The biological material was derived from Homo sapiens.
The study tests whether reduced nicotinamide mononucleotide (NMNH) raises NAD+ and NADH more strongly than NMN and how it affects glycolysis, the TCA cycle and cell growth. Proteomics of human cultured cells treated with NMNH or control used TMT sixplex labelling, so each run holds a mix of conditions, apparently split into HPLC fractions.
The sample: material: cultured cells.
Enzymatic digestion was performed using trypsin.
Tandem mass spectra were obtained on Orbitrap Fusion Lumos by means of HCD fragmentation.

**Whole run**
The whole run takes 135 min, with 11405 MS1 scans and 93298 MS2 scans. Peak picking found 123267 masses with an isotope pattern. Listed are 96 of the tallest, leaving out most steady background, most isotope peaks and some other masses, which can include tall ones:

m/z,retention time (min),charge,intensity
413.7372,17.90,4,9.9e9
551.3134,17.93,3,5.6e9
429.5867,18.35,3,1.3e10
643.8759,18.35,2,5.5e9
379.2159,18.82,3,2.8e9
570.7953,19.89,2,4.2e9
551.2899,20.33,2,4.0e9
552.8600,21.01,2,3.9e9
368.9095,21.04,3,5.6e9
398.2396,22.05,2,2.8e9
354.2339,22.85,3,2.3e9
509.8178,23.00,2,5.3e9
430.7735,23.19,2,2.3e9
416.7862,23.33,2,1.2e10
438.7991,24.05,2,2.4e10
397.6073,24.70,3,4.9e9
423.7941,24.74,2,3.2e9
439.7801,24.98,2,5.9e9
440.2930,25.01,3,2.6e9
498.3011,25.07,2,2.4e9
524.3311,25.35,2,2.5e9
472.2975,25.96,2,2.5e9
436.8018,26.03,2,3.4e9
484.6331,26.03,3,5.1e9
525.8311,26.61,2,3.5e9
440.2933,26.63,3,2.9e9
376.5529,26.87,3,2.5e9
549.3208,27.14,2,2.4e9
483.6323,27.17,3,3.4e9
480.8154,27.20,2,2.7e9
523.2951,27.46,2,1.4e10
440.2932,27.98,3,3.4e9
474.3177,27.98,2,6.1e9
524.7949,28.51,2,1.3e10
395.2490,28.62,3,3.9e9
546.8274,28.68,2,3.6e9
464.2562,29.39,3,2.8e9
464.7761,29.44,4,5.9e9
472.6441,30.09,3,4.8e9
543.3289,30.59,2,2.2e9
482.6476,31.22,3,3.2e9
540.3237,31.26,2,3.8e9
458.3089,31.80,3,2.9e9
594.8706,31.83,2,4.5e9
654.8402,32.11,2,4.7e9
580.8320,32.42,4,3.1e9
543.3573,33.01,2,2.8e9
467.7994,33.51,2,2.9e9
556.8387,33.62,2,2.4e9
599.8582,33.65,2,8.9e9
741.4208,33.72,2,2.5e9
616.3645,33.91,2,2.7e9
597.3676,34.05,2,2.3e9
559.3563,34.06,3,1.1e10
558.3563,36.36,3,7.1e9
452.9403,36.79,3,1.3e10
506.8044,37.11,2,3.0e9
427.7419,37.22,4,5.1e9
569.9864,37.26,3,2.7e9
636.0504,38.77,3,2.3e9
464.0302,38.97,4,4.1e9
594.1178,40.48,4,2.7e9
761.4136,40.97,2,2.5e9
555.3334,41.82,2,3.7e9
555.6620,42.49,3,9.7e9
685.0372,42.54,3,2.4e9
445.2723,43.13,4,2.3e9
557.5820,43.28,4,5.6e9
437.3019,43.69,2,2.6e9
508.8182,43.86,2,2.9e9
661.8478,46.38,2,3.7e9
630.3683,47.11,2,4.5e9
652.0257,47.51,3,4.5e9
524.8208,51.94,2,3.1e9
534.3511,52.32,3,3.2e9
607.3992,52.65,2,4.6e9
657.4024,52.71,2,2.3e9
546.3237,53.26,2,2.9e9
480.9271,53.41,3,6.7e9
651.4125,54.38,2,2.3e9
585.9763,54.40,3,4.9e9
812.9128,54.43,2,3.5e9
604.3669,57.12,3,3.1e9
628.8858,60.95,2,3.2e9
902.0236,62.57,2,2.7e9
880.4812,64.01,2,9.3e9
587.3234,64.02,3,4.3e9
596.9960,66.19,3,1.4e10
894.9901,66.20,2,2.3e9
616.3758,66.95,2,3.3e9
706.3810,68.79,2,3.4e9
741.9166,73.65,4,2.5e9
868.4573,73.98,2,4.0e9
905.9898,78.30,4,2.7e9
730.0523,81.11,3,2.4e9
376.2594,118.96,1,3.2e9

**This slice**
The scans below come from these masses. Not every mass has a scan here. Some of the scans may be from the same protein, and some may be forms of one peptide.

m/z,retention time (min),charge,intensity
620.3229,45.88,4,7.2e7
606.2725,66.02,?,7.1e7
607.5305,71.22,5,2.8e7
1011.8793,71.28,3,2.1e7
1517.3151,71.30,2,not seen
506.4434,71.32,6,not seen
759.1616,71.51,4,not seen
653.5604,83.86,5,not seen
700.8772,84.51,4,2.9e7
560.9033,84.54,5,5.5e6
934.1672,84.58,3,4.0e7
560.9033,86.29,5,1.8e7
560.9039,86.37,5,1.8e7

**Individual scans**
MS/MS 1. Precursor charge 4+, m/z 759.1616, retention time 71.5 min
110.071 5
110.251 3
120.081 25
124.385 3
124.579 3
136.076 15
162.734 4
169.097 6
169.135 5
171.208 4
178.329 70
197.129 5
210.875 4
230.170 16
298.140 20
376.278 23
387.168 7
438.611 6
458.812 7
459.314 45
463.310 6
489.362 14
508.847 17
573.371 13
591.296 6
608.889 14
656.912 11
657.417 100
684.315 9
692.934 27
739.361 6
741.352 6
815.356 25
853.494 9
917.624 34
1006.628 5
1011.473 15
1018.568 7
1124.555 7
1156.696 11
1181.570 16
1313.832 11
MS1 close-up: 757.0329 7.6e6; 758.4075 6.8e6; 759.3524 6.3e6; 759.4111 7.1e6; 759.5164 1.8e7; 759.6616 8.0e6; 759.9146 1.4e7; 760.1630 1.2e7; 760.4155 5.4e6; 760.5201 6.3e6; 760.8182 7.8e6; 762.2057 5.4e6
Rank 1: LNDGHFMPVLGFGTYAPAEVPK(tmt)SK(tmt)
Confidence: 0.99
Close rivals: none found
From: Aldo-keto reductase family 1 member C1 (AKR1C1, Q04828) (or a close relative)
Assigned peaks: 110.071 imm(H); 120.081 imm(F); 136.076 imm(Y); 169.097 int AP; 169.135 int PV-CO; 197.129 int PV; 230.170 cleaved tag; 298.140 int PAE; 376.278 y1; 438.611 y8+++; 459.314 y4++; 463.310 y2; 508.847 y5++; 573.371 y6++; 591.296 b11++; 608.889 y7++; 657.417 y8++; 684.315 b6; 692.934 y9++; 815.356 b7; 853.494 y12++; 917.624 y4; 1011.473 b9; 1124.555 b10; 1181.570 b11; 1313.832 y8

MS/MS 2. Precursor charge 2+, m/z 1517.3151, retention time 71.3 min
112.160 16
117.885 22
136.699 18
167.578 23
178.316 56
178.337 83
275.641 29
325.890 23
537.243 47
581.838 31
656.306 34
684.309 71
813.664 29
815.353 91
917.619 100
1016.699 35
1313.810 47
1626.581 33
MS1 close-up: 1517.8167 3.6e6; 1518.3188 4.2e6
The same neutral mass as scan 1, at another charge and at about the same time. The peaks in common include scan 1's b6, b7, y4 and y8.
Rank 1: LNDGHFMPVLGFGTYAPAEVPK(tmt)SK(tmt)
Confidence: 0.90
Close rivals: none found
From: Aldo-keto reductase family 1 member C1 (AKR1C1, Q04828) (or a close relative)
Assigned peaks: 537.243 b5; 656.306 b12-NH3++; 684.309 b6; 815.353 b7; 917.619 y4; 1016.699 y5; 1313.810 y8

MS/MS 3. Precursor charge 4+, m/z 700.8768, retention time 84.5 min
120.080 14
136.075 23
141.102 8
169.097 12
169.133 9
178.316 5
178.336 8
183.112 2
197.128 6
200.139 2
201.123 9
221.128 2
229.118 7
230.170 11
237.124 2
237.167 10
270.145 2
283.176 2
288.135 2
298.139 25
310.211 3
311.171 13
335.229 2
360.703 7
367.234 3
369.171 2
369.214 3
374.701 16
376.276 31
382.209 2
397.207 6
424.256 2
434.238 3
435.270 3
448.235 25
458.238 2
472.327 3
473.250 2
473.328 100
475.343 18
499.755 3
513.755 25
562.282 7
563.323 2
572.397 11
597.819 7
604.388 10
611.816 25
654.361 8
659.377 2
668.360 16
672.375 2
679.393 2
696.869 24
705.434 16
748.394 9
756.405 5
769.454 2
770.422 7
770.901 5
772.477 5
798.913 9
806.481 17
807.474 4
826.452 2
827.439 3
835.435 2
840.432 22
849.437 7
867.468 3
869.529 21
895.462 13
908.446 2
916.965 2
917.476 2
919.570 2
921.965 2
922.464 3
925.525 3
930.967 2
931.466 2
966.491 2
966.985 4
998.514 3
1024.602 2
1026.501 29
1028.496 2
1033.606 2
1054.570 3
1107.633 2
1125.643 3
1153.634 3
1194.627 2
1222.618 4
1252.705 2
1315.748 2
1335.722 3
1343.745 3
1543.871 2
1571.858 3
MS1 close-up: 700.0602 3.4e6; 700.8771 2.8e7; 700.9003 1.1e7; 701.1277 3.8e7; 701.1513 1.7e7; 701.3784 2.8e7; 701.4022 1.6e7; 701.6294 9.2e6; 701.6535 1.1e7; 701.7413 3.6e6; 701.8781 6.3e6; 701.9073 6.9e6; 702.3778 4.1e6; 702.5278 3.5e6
Rank 1: (tmt)-LND(-h2o)GHFMPVLGFGTYAPAEVPK(tmt)
Confidence: 0.85
Close rivals: none found
From: Aldo-keto reductase family 1 member C1 (AKR1C1, Q04828) (or a close relative)
Assigned peaks: 120.080 imm(F); 136.075 imm(Y); 141.102 int AP-CO; 169.097 int AP; 169.133 int PV-CO; 197.128 int PV; 201.123 int EV-CO; 229.118 int EV; 230.170 cleaved tag; 237.167 y2++; 298.139 int PAE; 310.211 int PVL; 367.234 int PVLG; 374.701 b5++; 376.276 y1; 397.207 int PAEV; 435.270 y6++; 448.235 b6++; 473.328 y2; 513.755 b7++; 562.282 b8++; 572.397 y3; 611.816 b9++; 668.360 b10++; 696.869 b11++; 748.394 b5; 772.477 y5; 798.913 b13++; 840.432 b14-H2O++; 849.437 b14++; 867.468 a6; 869.529 y6; 895.462 b6; 921.965 b15-H2O++; 922.464 b15-NH3++; 930.967 b15++; 931.466 b15++ isotope; 966.491 b16++; 966.985 b16++ isotope; 998.514 a7; 1026.501 b7; 1194.627 a9; 1222.618 b9

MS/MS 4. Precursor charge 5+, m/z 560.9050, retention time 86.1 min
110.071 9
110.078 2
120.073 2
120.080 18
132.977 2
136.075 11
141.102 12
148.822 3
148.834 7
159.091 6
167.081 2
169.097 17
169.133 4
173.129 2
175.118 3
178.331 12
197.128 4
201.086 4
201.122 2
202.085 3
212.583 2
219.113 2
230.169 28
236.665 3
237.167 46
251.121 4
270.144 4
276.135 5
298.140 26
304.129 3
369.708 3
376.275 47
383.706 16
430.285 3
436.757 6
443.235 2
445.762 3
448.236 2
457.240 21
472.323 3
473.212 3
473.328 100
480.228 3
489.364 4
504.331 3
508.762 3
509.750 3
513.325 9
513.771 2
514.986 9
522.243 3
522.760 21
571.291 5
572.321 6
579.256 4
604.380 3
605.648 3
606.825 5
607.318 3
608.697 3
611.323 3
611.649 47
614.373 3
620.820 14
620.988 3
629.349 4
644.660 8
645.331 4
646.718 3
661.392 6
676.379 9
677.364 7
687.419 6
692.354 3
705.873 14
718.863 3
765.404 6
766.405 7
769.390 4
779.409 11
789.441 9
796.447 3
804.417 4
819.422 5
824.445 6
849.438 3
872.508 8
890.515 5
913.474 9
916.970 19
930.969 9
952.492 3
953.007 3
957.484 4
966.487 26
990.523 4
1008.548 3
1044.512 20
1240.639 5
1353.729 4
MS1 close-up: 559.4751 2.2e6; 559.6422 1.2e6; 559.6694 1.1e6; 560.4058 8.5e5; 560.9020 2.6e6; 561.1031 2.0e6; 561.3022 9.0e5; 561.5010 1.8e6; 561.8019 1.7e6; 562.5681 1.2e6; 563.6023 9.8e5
The same neutral mass as scan 3, in a different charge state, but 2 min later. A modification may sit on another residue here, which would move the fragments between the two sites. Shared peaks include that scan's b14++, b15++, b16++, y1, y2 and y2++.
Rank 1: (tmt)-LNDGHFMPVLGFGT(-h2o)YAPAEVPK(tmt)
Confidence: 0.85
Close rivals: none found
From: Aldo-keto reductase family 1 member C1 (AKR1C1, Q04828) (or a close relative)
Assigned peaks: 110.071 imm(H); 120.080 imm(F); 136.075 imm(Y); 141.102 int AP-CO; 169.097 int AP; 169.133 int PV-CO; 197.128 int PV; 201.086 int AE; 230.169 cleaved tag; 237.167 y2++; 298.140 int PAE; 304.129 int GT(-h2o)Y; 376.275 y1; 383.706 b5++; 448.236 b6-H2O++; 457.240 b6++; 473.328 y2; 522.760 b7++; 571.291 b8++; 572.321 b3; 620.820 b9++; 629.349 b4; 677.364 b10++; 705.873 b11++; 766.405 b5; 779.409 b12++; 849.438 b14++; 913.474 b6; 930.969 b15++; 957.484 b16-H2O++; 966.487 b16++; 1044.512 b7; 1240.639 b9; 1353.729 b10

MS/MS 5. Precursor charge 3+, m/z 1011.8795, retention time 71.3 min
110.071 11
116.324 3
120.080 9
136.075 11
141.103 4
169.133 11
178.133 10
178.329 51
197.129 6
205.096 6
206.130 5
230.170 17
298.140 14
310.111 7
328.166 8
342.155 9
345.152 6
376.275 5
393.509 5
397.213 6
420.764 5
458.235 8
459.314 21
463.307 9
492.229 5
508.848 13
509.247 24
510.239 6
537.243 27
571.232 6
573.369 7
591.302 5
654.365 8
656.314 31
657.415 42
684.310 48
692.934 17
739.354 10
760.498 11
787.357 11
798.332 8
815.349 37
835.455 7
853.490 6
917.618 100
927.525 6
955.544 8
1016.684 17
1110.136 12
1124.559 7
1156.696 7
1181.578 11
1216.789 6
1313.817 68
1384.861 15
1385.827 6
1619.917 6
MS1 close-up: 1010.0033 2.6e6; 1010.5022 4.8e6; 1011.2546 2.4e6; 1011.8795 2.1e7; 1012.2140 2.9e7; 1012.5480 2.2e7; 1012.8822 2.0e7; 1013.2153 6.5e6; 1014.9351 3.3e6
Same neutral mass as scan 1, at another charge and at about the same time. Recurring here: scan 1's y4, y4++, y5++, y6++, y8, y8++, y9++ and y12++.
Rank 1: LNDGHFMPVLGFGTYAPAEVPK(tmt)SK(tmt)
Confidence: 0.99
Close rivals: none found
From: Aldo-keto reductase family 1 member C1 (AKR1C1, Q04828) (or a close relative)
Assigned peaks: 110.071 imm(H); 120.080 imm(F); 136.075 imm(Y); 169.133 int PV-CO; 197.129 int PV; 205.096 int GF; 230.170 cleaved tag; 298.140 int PAE; 342.155 int GHF; 376.275 y1; 459.314 y4++; 463.307 y2; 508.848 y5++; 509.247 a5; 537.243 b5; 573.369 y6++; 591.302 b11++; 656.314 b12-NH3++; 657.415 y8++; 684.310 b6; 692.934 y9++; 787.357 a7; 798.332 b7-NH3; 815.349 b7; 853.490 y12++; 917.618 y4; 955.544 y14++; 1016.684 y5; 1110.136 y17++; 1124.559 b10; 1181.578 b11; 1313.817 y8; 1384.861 y9

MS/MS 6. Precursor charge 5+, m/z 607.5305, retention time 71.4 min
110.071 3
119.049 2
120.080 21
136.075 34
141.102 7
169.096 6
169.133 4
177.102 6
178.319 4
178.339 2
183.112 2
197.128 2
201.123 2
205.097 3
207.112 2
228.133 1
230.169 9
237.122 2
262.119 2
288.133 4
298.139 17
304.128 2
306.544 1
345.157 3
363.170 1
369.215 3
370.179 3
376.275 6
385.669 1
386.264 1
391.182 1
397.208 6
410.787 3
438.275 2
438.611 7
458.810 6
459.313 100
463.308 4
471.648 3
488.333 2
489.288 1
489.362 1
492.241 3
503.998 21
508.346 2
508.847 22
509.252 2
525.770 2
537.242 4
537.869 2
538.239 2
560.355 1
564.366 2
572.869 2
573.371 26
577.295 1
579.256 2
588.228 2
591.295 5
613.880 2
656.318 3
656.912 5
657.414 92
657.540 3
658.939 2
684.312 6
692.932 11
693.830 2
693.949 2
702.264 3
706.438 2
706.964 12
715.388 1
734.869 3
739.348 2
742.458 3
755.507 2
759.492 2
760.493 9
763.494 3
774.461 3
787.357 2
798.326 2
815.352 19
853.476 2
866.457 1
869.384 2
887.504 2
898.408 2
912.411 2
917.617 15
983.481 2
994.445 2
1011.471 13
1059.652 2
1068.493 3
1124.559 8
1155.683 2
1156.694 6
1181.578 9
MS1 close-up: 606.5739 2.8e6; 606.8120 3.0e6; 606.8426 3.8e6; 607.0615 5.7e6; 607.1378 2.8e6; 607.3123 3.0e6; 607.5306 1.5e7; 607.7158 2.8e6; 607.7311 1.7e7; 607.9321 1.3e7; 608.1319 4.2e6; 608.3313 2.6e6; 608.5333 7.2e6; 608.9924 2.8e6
Same neutral mass as scan 2, in a different charge state and at about the same time. Recurring here: that scan's b5, b6, b7 and y4.
Rank 1: LNDGHFMPVLGFGTYAPAEVPK(tmt)SK(tmt)
Confidence: 0.99
Close rivals: none found
From: Aldo-keto reductase family 1 member C1 (AKR1C1, Q04828) (or a close relative)
Assigned peaks: 110.071 imm(H); 120.080 imm(F); 136.075 imm(Y); 141.102 int AP-CO; 169.096 int AP; 169.133 int PV-CO; 177.102 int GF-CO; 197.128 int PV; 205.097 int GF; 228.133 b2; 230.169 cleaved tag; 262.119 int GFG; 298.139 int PAE; 306.544 y4+++; 363.170 int GFGT; 376.275 y1; 397.208 int PAEV; 410.787 y3++; 438.611 y8+++; 459.313 y4++; 463.308 y2; 508.847 y5++; 537.242 b5; 564.366 y6-H2O++; 573.371 y6++; 591.295 b11++; 656.318 b12-NH3++; 657.414 y8++; 684.312 b6; 692.932 y9++; 774.461 y10++; 787.357 a7; 798.326 b7-NH3; 815.352 b7; 912.411 b8; 917.617 y4; 983.481 a9; 994.445 b9-NH3; 1011.471 b9; 1124.559 b10; 1181.578 b11

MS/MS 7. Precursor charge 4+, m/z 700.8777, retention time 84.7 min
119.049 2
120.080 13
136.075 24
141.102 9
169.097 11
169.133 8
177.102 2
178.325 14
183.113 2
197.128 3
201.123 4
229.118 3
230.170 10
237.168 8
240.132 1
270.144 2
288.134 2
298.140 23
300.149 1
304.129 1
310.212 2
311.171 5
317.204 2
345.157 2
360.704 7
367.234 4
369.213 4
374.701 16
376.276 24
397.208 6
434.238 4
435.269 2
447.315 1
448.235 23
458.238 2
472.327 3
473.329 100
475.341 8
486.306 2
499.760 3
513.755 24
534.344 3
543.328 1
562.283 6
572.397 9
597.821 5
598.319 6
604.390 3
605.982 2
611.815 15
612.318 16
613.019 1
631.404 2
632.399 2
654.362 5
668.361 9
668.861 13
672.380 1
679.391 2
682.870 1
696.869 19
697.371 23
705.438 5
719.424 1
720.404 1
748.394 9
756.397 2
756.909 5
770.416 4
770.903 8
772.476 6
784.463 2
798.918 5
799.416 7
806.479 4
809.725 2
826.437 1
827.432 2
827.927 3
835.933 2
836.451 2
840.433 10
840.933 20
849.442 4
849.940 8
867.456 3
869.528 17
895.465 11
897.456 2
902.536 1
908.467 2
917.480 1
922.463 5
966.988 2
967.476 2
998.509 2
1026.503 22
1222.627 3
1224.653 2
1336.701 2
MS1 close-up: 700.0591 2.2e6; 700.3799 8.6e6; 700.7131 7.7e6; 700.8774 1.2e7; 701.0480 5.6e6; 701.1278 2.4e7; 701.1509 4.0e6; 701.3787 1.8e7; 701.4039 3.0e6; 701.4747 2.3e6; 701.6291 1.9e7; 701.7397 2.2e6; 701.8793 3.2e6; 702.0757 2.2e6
The same precursor as scan 3 and at about the same time. Recurring here: scan 3's b14++, y1, y2, y2++, y3, y5, y6 and y6++.
Rank 1: (tmt)-LND(-h2o)GHFMPVLGFGTYAPAEVPK(tmt)
Confidence: 0.85
Close rivals: none found
From: Aldo-keto reductase family 1 member C1 (AKR1C1, Q04828) (or a close relative)
Assigned peaks: 120.080 imm(F); 136.075 imm(Y); 141.102 int AP-CO; 169.097 int AP; 169.133 int PV-CO; 197.128 int PV; 201.123 int EV-CO; 229.118 int EV; 230.170 cleaved tag; 237.168 y2++; 240.132 int APA; 298.140 int PAE; 310.212 int PVL; 367.234 int PVLG; 374.701 b5++; 376.276 y1; 397.208 int PAEV; 435.269 y6++; 448.235 b6++; 473.329 y2; 513.755 b7++; 562.283 b8++; 572.397 y3; 611.815 b9++; 612.318 b9++ isotope; 668.361 b10++; 668.861 b10++ isotope; 696.869 b11++; 697.371 b11++ isotope; 720.404 a5; 748.394 b5; 772.476 y5; 798.918 b13++; 799.416 b13++ isotope; 840.433 b14-H2O++; 840.933 b14-H2O++ isotope; 849.442 b14++; 869.528 y6; 895.465 b6; 922.463 b15-NH3++; 998.509 a7; 1026.503 b7; 1222.627 b9

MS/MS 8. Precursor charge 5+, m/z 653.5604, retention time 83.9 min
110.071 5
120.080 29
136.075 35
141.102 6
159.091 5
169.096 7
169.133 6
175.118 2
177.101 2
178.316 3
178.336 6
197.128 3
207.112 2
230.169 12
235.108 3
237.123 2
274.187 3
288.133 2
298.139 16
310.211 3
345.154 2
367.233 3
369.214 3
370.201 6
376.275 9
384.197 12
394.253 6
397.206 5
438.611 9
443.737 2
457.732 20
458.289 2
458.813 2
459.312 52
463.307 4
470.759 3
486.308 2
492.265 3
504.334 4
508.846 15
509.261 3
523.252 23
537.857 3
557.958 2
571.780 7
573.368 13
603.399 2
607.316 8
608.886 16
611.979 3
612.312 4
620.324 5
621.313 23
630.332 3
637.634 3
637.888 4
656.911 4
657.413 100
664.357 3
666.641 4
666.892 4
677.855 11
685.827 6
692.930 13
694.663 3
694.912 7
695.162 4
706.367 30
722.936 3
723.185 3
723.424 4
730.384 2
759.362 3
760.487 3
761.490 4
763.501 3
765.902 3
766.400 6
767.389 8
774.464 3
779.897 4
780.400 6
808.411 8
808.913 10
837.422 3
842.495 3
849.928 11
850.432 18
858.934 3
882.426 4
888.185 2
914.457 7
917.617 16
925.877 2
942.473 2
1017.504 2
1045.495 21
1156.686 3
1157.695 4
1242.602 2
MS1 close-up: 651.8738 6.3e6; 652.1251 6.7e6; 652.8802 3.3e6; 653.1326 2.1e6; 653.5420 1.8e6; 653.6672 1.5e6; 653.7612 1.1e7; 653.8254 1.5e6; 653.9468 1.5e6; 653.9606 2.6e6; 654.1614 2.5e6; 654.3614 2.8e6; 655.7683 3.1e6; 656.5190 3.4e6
Relative to scan 1, this peptide measures about 230.15 Da heavier. The peaks in common include that scan's y4, y4++, y5++, y6++, y7++, y8++, y8+++ and y9++. Moved by the same mass, divided by the ion's charge: that scan's b6 to 914.457, b7 to 1045.495, b11++ to 706.367.
Rank 1: (tmt)-LN(deam)DGHFMPVLGFGTYAPAEVPK(tmt)SK(tmt)
Confidence: 0.95
Close rivals: none found
From: Aldo-keto reductase family 1 member C1 (AKR1C1, Q04828) (or a close relative)
Assigned peaks: 110.071 imm(H); 120.080 imm(F); 136.075 imm(Y); 141.102 int AP-CO; 169.096 int AP; 169.133 int PV-CO; 197.128 int PV; 207.112 int YA-CO; 230.169 cleaved tag; 235.108 int YA; 298.139 int PAE; 310.211 int PVL; 367.233 int PVLG; 376.275 y1; 384.197 b5++; 397.206 int PAEV; 438.611 y8+++; 457.732 b6++; 459.312 y4++; 463.307 y2; 508.846 y5++; 523.252 b7++; 571.780 b8++; 573.368 y6++; 608.886 y7++; 621.313 b9++; 630.332 b4; 657.413 y8++; 677.855 b10++; 692.930 y9++; 706.367 b11++; 767.389 b5; 774.464 y10++; 779.897 b12++; 780.400 b12++ isotope; 808.411 b13++; 808.913 b13++ isotope; 849.928 b14-H2O++; 850.432 b14-H2O++ isotope; 858.934 b14++; 914.457 b6; 917.617 y4; 1017.504 a7; 1045.495 b7

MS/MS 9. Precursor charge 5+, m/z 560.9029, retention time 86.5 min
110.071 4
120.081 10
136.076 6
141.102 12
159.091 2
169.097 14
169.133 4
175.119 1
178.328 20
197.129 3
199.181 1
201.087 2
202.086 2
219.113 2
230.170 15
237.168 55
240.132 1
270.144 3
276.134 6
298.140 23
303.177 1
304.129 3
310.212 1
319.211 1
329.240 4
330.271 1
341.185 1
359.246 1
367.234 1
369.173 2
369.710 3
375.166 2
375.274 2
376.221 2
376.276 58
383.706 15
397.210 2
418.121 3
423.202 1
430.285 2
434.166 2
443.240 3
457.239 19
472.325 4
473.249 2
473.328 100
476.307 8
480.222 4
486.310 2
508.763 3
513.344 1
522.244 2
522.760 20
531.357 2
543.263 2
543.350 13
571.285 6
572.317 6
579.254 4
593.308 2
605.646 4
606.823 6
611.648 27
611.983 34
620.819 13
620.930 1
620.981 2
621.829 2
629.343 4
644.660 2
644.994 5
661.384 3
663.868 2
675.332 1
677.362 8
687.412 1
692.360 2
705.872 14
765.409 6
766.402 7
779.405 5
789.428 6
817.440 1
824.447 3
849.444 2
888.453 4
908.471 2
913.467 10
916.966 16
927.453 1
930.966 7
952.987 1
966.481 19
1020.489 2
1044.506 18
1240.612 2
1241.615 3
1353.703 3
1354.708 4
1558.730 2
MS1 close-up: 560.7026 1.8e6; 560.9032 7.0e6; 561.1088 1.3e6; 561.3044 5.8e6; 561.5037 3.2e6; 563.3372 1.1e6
Same neutral mass as scan 3, in a different charge state, but 2 min later. A modification may sit on another residue here, which would move the fragments between the two sites. Shared peaks include that scan's b14++, b15++, b16++, y1, y2 and y2++.
Rank 1: (tmt)-LNDGHFMPVLGFGT(-h2o)YAPAEVPK(tmt)
Confidence: 0.85
Close rivals: none found
From: Aldo-keto reductase family 1 member C1 (AKR1C1, Q04828) (or a close relative)
Assigned peaks: 110.071 imm(H); 120.081 imm(F); 136.076 imm(Y); 141.102 int AP-CO; 169.097 int AP; 169.133 int PV-CO; 197.129 int PV; 201.087 int AE; 230.170 cleaved tag; 237.168 y2++; 240.132 int APA; 298.140 int PAE; 304.129 int GT(-h2o)Y; 310.212 int PVL; 359.246 y1-NH3; 367.234 int PVLG; 369.173 int APAE; 375.166 int GT(-h2o)YA; 376.276 y1; 383.706 b5++; 397.210 int PAEV; 457.239 b6++; 473.328 y2; 522.760 b7++; 571.285 b8++; 572.317 b3; 620.819 b9++; 629.343 b4; 677.362 b10++; 705.872 b11++; 766.402 b5; 779.405 b12++; 849.444 b14++; 913.467 b6; 930.966 b15++; 966.481 b16++; 1044.506 b7; 1240.612 b9; 1241.615 b9 isotope; 1353.703 b10; 1354.708 b10 isotope

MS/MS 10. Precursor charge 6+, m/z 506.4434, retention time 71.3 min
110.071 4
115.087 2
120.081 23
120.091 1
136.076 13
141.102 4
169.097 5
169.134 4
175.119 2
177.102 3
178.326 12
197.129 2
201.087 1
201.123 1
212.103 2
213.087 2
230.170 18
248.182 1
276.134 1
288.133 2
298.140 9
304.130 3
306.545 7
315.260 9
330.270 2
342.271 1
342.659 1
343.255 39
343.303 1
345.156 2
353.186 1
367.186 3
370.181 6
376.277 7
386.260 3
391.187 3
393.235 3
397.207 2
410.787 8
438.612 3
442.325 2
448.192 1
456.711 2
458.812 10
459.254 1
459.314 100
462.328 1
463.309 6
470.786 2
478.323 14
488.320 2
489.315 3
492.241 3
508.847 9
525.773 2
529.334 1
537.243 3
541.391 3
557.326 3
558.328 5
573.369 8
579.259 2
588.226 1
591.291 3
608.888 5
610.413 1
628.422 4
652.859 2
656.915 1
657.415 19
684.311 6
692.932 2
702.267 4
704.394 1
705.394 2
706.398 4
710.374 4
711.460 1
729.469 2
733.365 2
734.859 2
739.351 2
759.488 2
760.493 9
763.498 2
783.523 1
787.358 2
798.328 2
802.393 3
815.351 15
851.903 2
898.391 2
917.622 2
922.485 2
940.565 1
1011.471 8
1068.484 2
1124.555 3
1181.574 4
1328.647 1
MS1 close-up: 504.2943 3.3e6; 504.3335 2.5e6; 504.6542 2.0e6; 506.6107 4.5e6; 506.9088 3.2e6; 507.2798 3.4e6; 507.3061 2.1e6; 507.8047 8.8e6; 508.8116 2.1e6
Same neutral mass as scan 5, at another charge and at about the same time. Recurring here: scan 5's y1, y2, y4, y4++, y5++, y6++, y8++ and y9++.
Rank 1: LNDGHFMPVLGFGTYAPAEVPK(tmt)SK(tmt)
Confidence: 0.99
Close rivals: none found
From: Aldo-keto reductase family 1 member C1 (AKR1C1, Q04828) (or a close relative)
Assigned peaks: 110.071 imm(H); 120.081 imm(F); 136.076 imm(Y); 141.102 int AP-CO; 169.097 int AP; 169.134 int PV-CO; 197.129 int PV; 201.087 int AE; 230.170 cleaved tag; 298.140 int PAE; 306.545 y4+++; 342.659 b6++; 376.277 y1; 397.207 int PAEV; 410.787 y3++; 438.612 y8+++; 448.192 b8-NH3++; 456.711 b8++; 459.314 y4++; 463.309 y2; 508.847 y5++; 537.243 b5; 573.369 y6++; 591.291 b11++; 608.888 y7++; 657.415 y8++; 684.311 b6; 692.932 y9++; 734.859 b14-H2O++; 787.358 a7; 798.328 b7-NH3; 815.351 b7; 851.903 b16-H2O++; 917.622 y4; 1011.471 b9; 1124.555 b10; 1181.574 b11; 1328.647 b12

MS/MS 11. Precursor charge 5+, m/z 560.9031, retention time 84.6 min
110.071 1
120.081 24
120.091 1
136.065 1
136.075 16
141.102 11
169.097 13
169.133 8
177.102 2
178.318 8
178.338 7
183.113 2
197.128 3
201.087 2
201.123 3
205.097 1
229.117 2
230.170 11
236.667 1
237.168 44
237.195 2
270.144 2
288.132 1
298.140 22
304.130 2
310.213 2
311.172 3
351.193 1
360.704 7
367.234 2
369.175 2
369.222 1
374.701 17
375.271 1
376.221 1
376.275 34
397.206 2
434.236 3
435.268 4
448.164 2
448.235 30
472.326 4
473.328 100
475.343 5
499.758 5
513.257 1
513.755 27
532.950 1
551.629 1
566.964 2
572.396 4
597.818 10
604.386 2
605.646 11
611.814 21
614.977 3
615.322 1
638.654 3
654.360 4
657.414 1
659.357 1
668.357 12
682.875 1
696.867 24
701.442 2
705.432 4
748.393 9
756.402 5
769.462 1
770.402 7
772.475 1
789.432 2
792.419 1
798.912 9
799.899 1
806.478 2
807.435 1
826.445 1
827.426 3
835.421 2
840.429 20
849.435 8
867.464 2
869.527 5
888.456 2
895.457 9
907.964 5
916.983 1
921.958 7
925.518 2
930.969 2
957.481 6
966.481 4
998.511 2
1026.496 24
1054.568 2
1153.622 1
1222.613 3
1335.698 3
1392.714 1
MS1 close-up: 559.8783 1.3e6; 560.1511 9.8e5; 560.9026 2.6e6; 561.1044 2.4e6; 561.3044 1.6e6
The same precursor as scan 9, but 2 min earlier. A modification may sit on another residue here, which would move the fragments between the two sites. Recurring here: scan 9's b14++, b15++, b16++, y1, y2 and y2++.
Rank 1: (tmt)-LND(-h2o)GHFMPVLGFGTYAPAEVPK(tmt)
Confidence: 0.85
Close rivals: none found
From: Aldo-keto reductase family 1 member C1 (AKR1C1, Q04828) (or a close relative)
Assigned peaks: 110.071 imm(H); 120.081 imm(F); 136.075 imm(Y); 141.102 int AP-CO; 169.097 int AP; 169.133 int PV-CO; 177.102 int GF-CO; 197.128 int PV; 201.087 int AE; 201.123 int EV-CO; 205.097 int GF; 229.117 int EV; 230.170 cleaved tag; 237.168 y2++; 298.140 int PAE; 310.213 int PVL; 367.234 int PVLG; 369.175 int APAE; 374.701 b5++; 376.275 y1; 397.206 int PAEV; 435.268 y6++; 448.235 b6++; 473.328 y2; 513.755 b7++; 572.396 y3; 611.814 b9++; 659.357 b10-H2O++; 668.357 b10++; 696.867 b11++; 701.442 y4; 748.393 b5; 770.402 b12++; 772.475 y5; 798.912 b13++; 840.429 b14-H2O++; 849.435 b14++; 867.464 a6; 869.527 y6; 895.457 b6; 921.958 b15-H2O++; 930.969 b15++; 957.481 b16-H2O++; 966.481 b16++; 998.511 a7; 1026.496 b7; 1222.613 b9; 1335.698 b10

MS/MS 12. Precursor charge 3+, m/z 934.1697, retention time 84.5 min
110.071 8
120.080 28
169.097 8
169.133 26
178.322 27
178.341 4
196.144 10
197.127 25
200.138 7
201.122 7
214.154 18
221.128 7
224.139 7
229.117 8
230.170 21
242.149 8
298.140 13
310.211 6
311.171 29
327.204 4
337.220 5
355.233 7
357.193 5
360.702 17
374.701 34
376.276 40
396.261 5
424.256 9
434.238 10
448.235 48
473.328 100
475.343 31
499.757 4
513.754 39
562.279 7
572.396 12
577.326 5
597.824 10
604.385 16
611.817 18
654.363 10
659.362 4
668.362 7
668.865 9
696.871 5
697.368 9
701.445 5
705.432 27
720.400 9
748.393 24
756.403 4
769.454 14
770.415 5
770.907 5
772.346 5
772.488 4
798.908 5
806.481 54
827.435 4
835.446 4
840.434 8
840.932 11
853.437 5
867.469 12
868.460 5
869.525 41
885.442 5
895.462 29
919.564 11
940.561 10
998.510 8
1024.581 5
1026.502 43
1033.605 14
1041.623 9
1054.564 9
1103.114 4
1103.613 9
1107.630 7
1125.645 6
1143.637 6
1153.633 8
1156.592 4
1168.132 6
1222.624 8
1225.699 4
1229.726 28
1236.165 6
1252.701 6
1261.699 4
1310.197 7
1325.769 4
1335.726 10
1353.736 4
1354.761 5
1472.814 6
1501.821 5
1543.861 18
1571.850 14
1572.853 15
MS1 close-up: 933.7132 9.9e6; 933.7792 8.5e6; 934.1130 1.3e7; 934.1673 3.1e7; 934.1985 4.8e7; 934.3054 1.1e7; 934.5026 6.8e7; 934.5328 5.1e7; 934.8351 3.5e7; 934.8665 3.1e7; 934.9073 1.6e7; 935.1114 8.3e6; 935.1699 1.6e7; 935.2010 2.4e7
Same neutral mass as scan 7, in a different charge state and at about the same time. Recurring here: scan 7's b9++, b10++, b11++, b13++, y1, y2, y3 and y6.
Rank 1: (tmt)-LND(-h2o)GHFMPVLGFGTYAPAEVPK(tmt)
Confidence: 0.85
Close rivals: none found
From: Aldo-keto reductase family 1 member C1 (AKR1C1, Q04828) (or a close relative)
Assigned peaks: 110.071 imm(H); 120.080 imm(F); 169.097 int AP; 169.133 int PV-CO; 197.127 int PV; 201.122 int EV-CO; 229.117 int EV; 230.170 cleaved tag; 298.140 int PAE; 310.211 int PVL; 374.701 b5++; 376.276 y1; 448.235 b6++; 473.328 y2; 513.754 b7++; 562.279 b8++; 572.396 y3; 611.817 b9++; 668.362 b10++; 668.865 b10++ isotope; 696.871 b11++; 701.445 y4; 720.400 a5; 748.393 b5; 798.908 b13++; 840.434 b14-H2O++; 840.932 b14-NH3++; 867.469 a6; 869.525 y6; 895.462 b6; 940.561 y7; 998.510 a7; 1026.502 b7; 1222.624 b9; 1261.699 y10

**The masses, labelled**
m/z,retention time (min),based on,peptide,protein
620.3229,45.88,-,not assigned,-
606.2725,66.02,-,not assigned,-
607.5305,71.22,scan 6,LNDGHFMPVLGFGTYAPAEVPK(tmt)SK(tmt),AKR1C1 (or a close relative)
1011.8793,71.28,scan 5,LNDGHFMPVLGFGTYAPAEVPK(tmt)SK(tmt),AKR1C1 (or a close relative)
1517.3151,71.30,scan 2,LNDGHFMPVLGFGTYAPAEVPK(tmt)SK(tmt),AKR1C1 (or a close relative)
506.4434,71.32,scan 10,LNDGHFMPVLGFGTYAPAEVPK(tmt)SK(tmt),AKR1C1 (or a close relative)
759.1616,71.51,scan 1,LNDGHFMPVLGFGTYAPAEVPK(tmt)SK(tmt),AKR1C1 (or a close relative)
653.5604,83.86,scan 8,(tmt)-LN(deam)DGHFMPVLGFGTYAPAEVPK(tmt)SK(tmt),AKR1C1 (or a close relative)
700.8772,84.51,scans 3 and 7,(tmt)-LND(-h2o)GHFMPVLGFGTYAPAEVPK(tmt),AKR1C1 (or a close relative)
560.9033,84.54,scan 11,(tmt)-LND(-h2o)GHFMPVLGFGTYAPAEVPK(tmt),AKR1C1 (or a close relative)
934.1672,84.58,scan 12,(tmt)-LND(-h2o)GHFMPVLGFGTYAPAEVPK(tmt),AKR1C1 (or a close relative)
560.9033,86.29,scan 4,(tmt)-LNDGHFMPVLGFGT(-h2o)YAPAEVPK(tmt),AKR1C1 (or a close relative)
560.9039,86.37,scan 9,(tmt)-LNDGHFMPVLGFGT(-h2o)YAPAEVPK(tmt),AKR1C1 (or a close relative)

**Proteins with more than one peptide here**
- Scans 1, 2, 3, 4, 5, 6, 7, 8, 9, 10, 11 and 12: 2 peptides of Aldo-keto reductase family 1 member C1 (AKR1C1, Q04828). These scans cover residues 10-33 of its 323 residues. Each could also come from a close relative.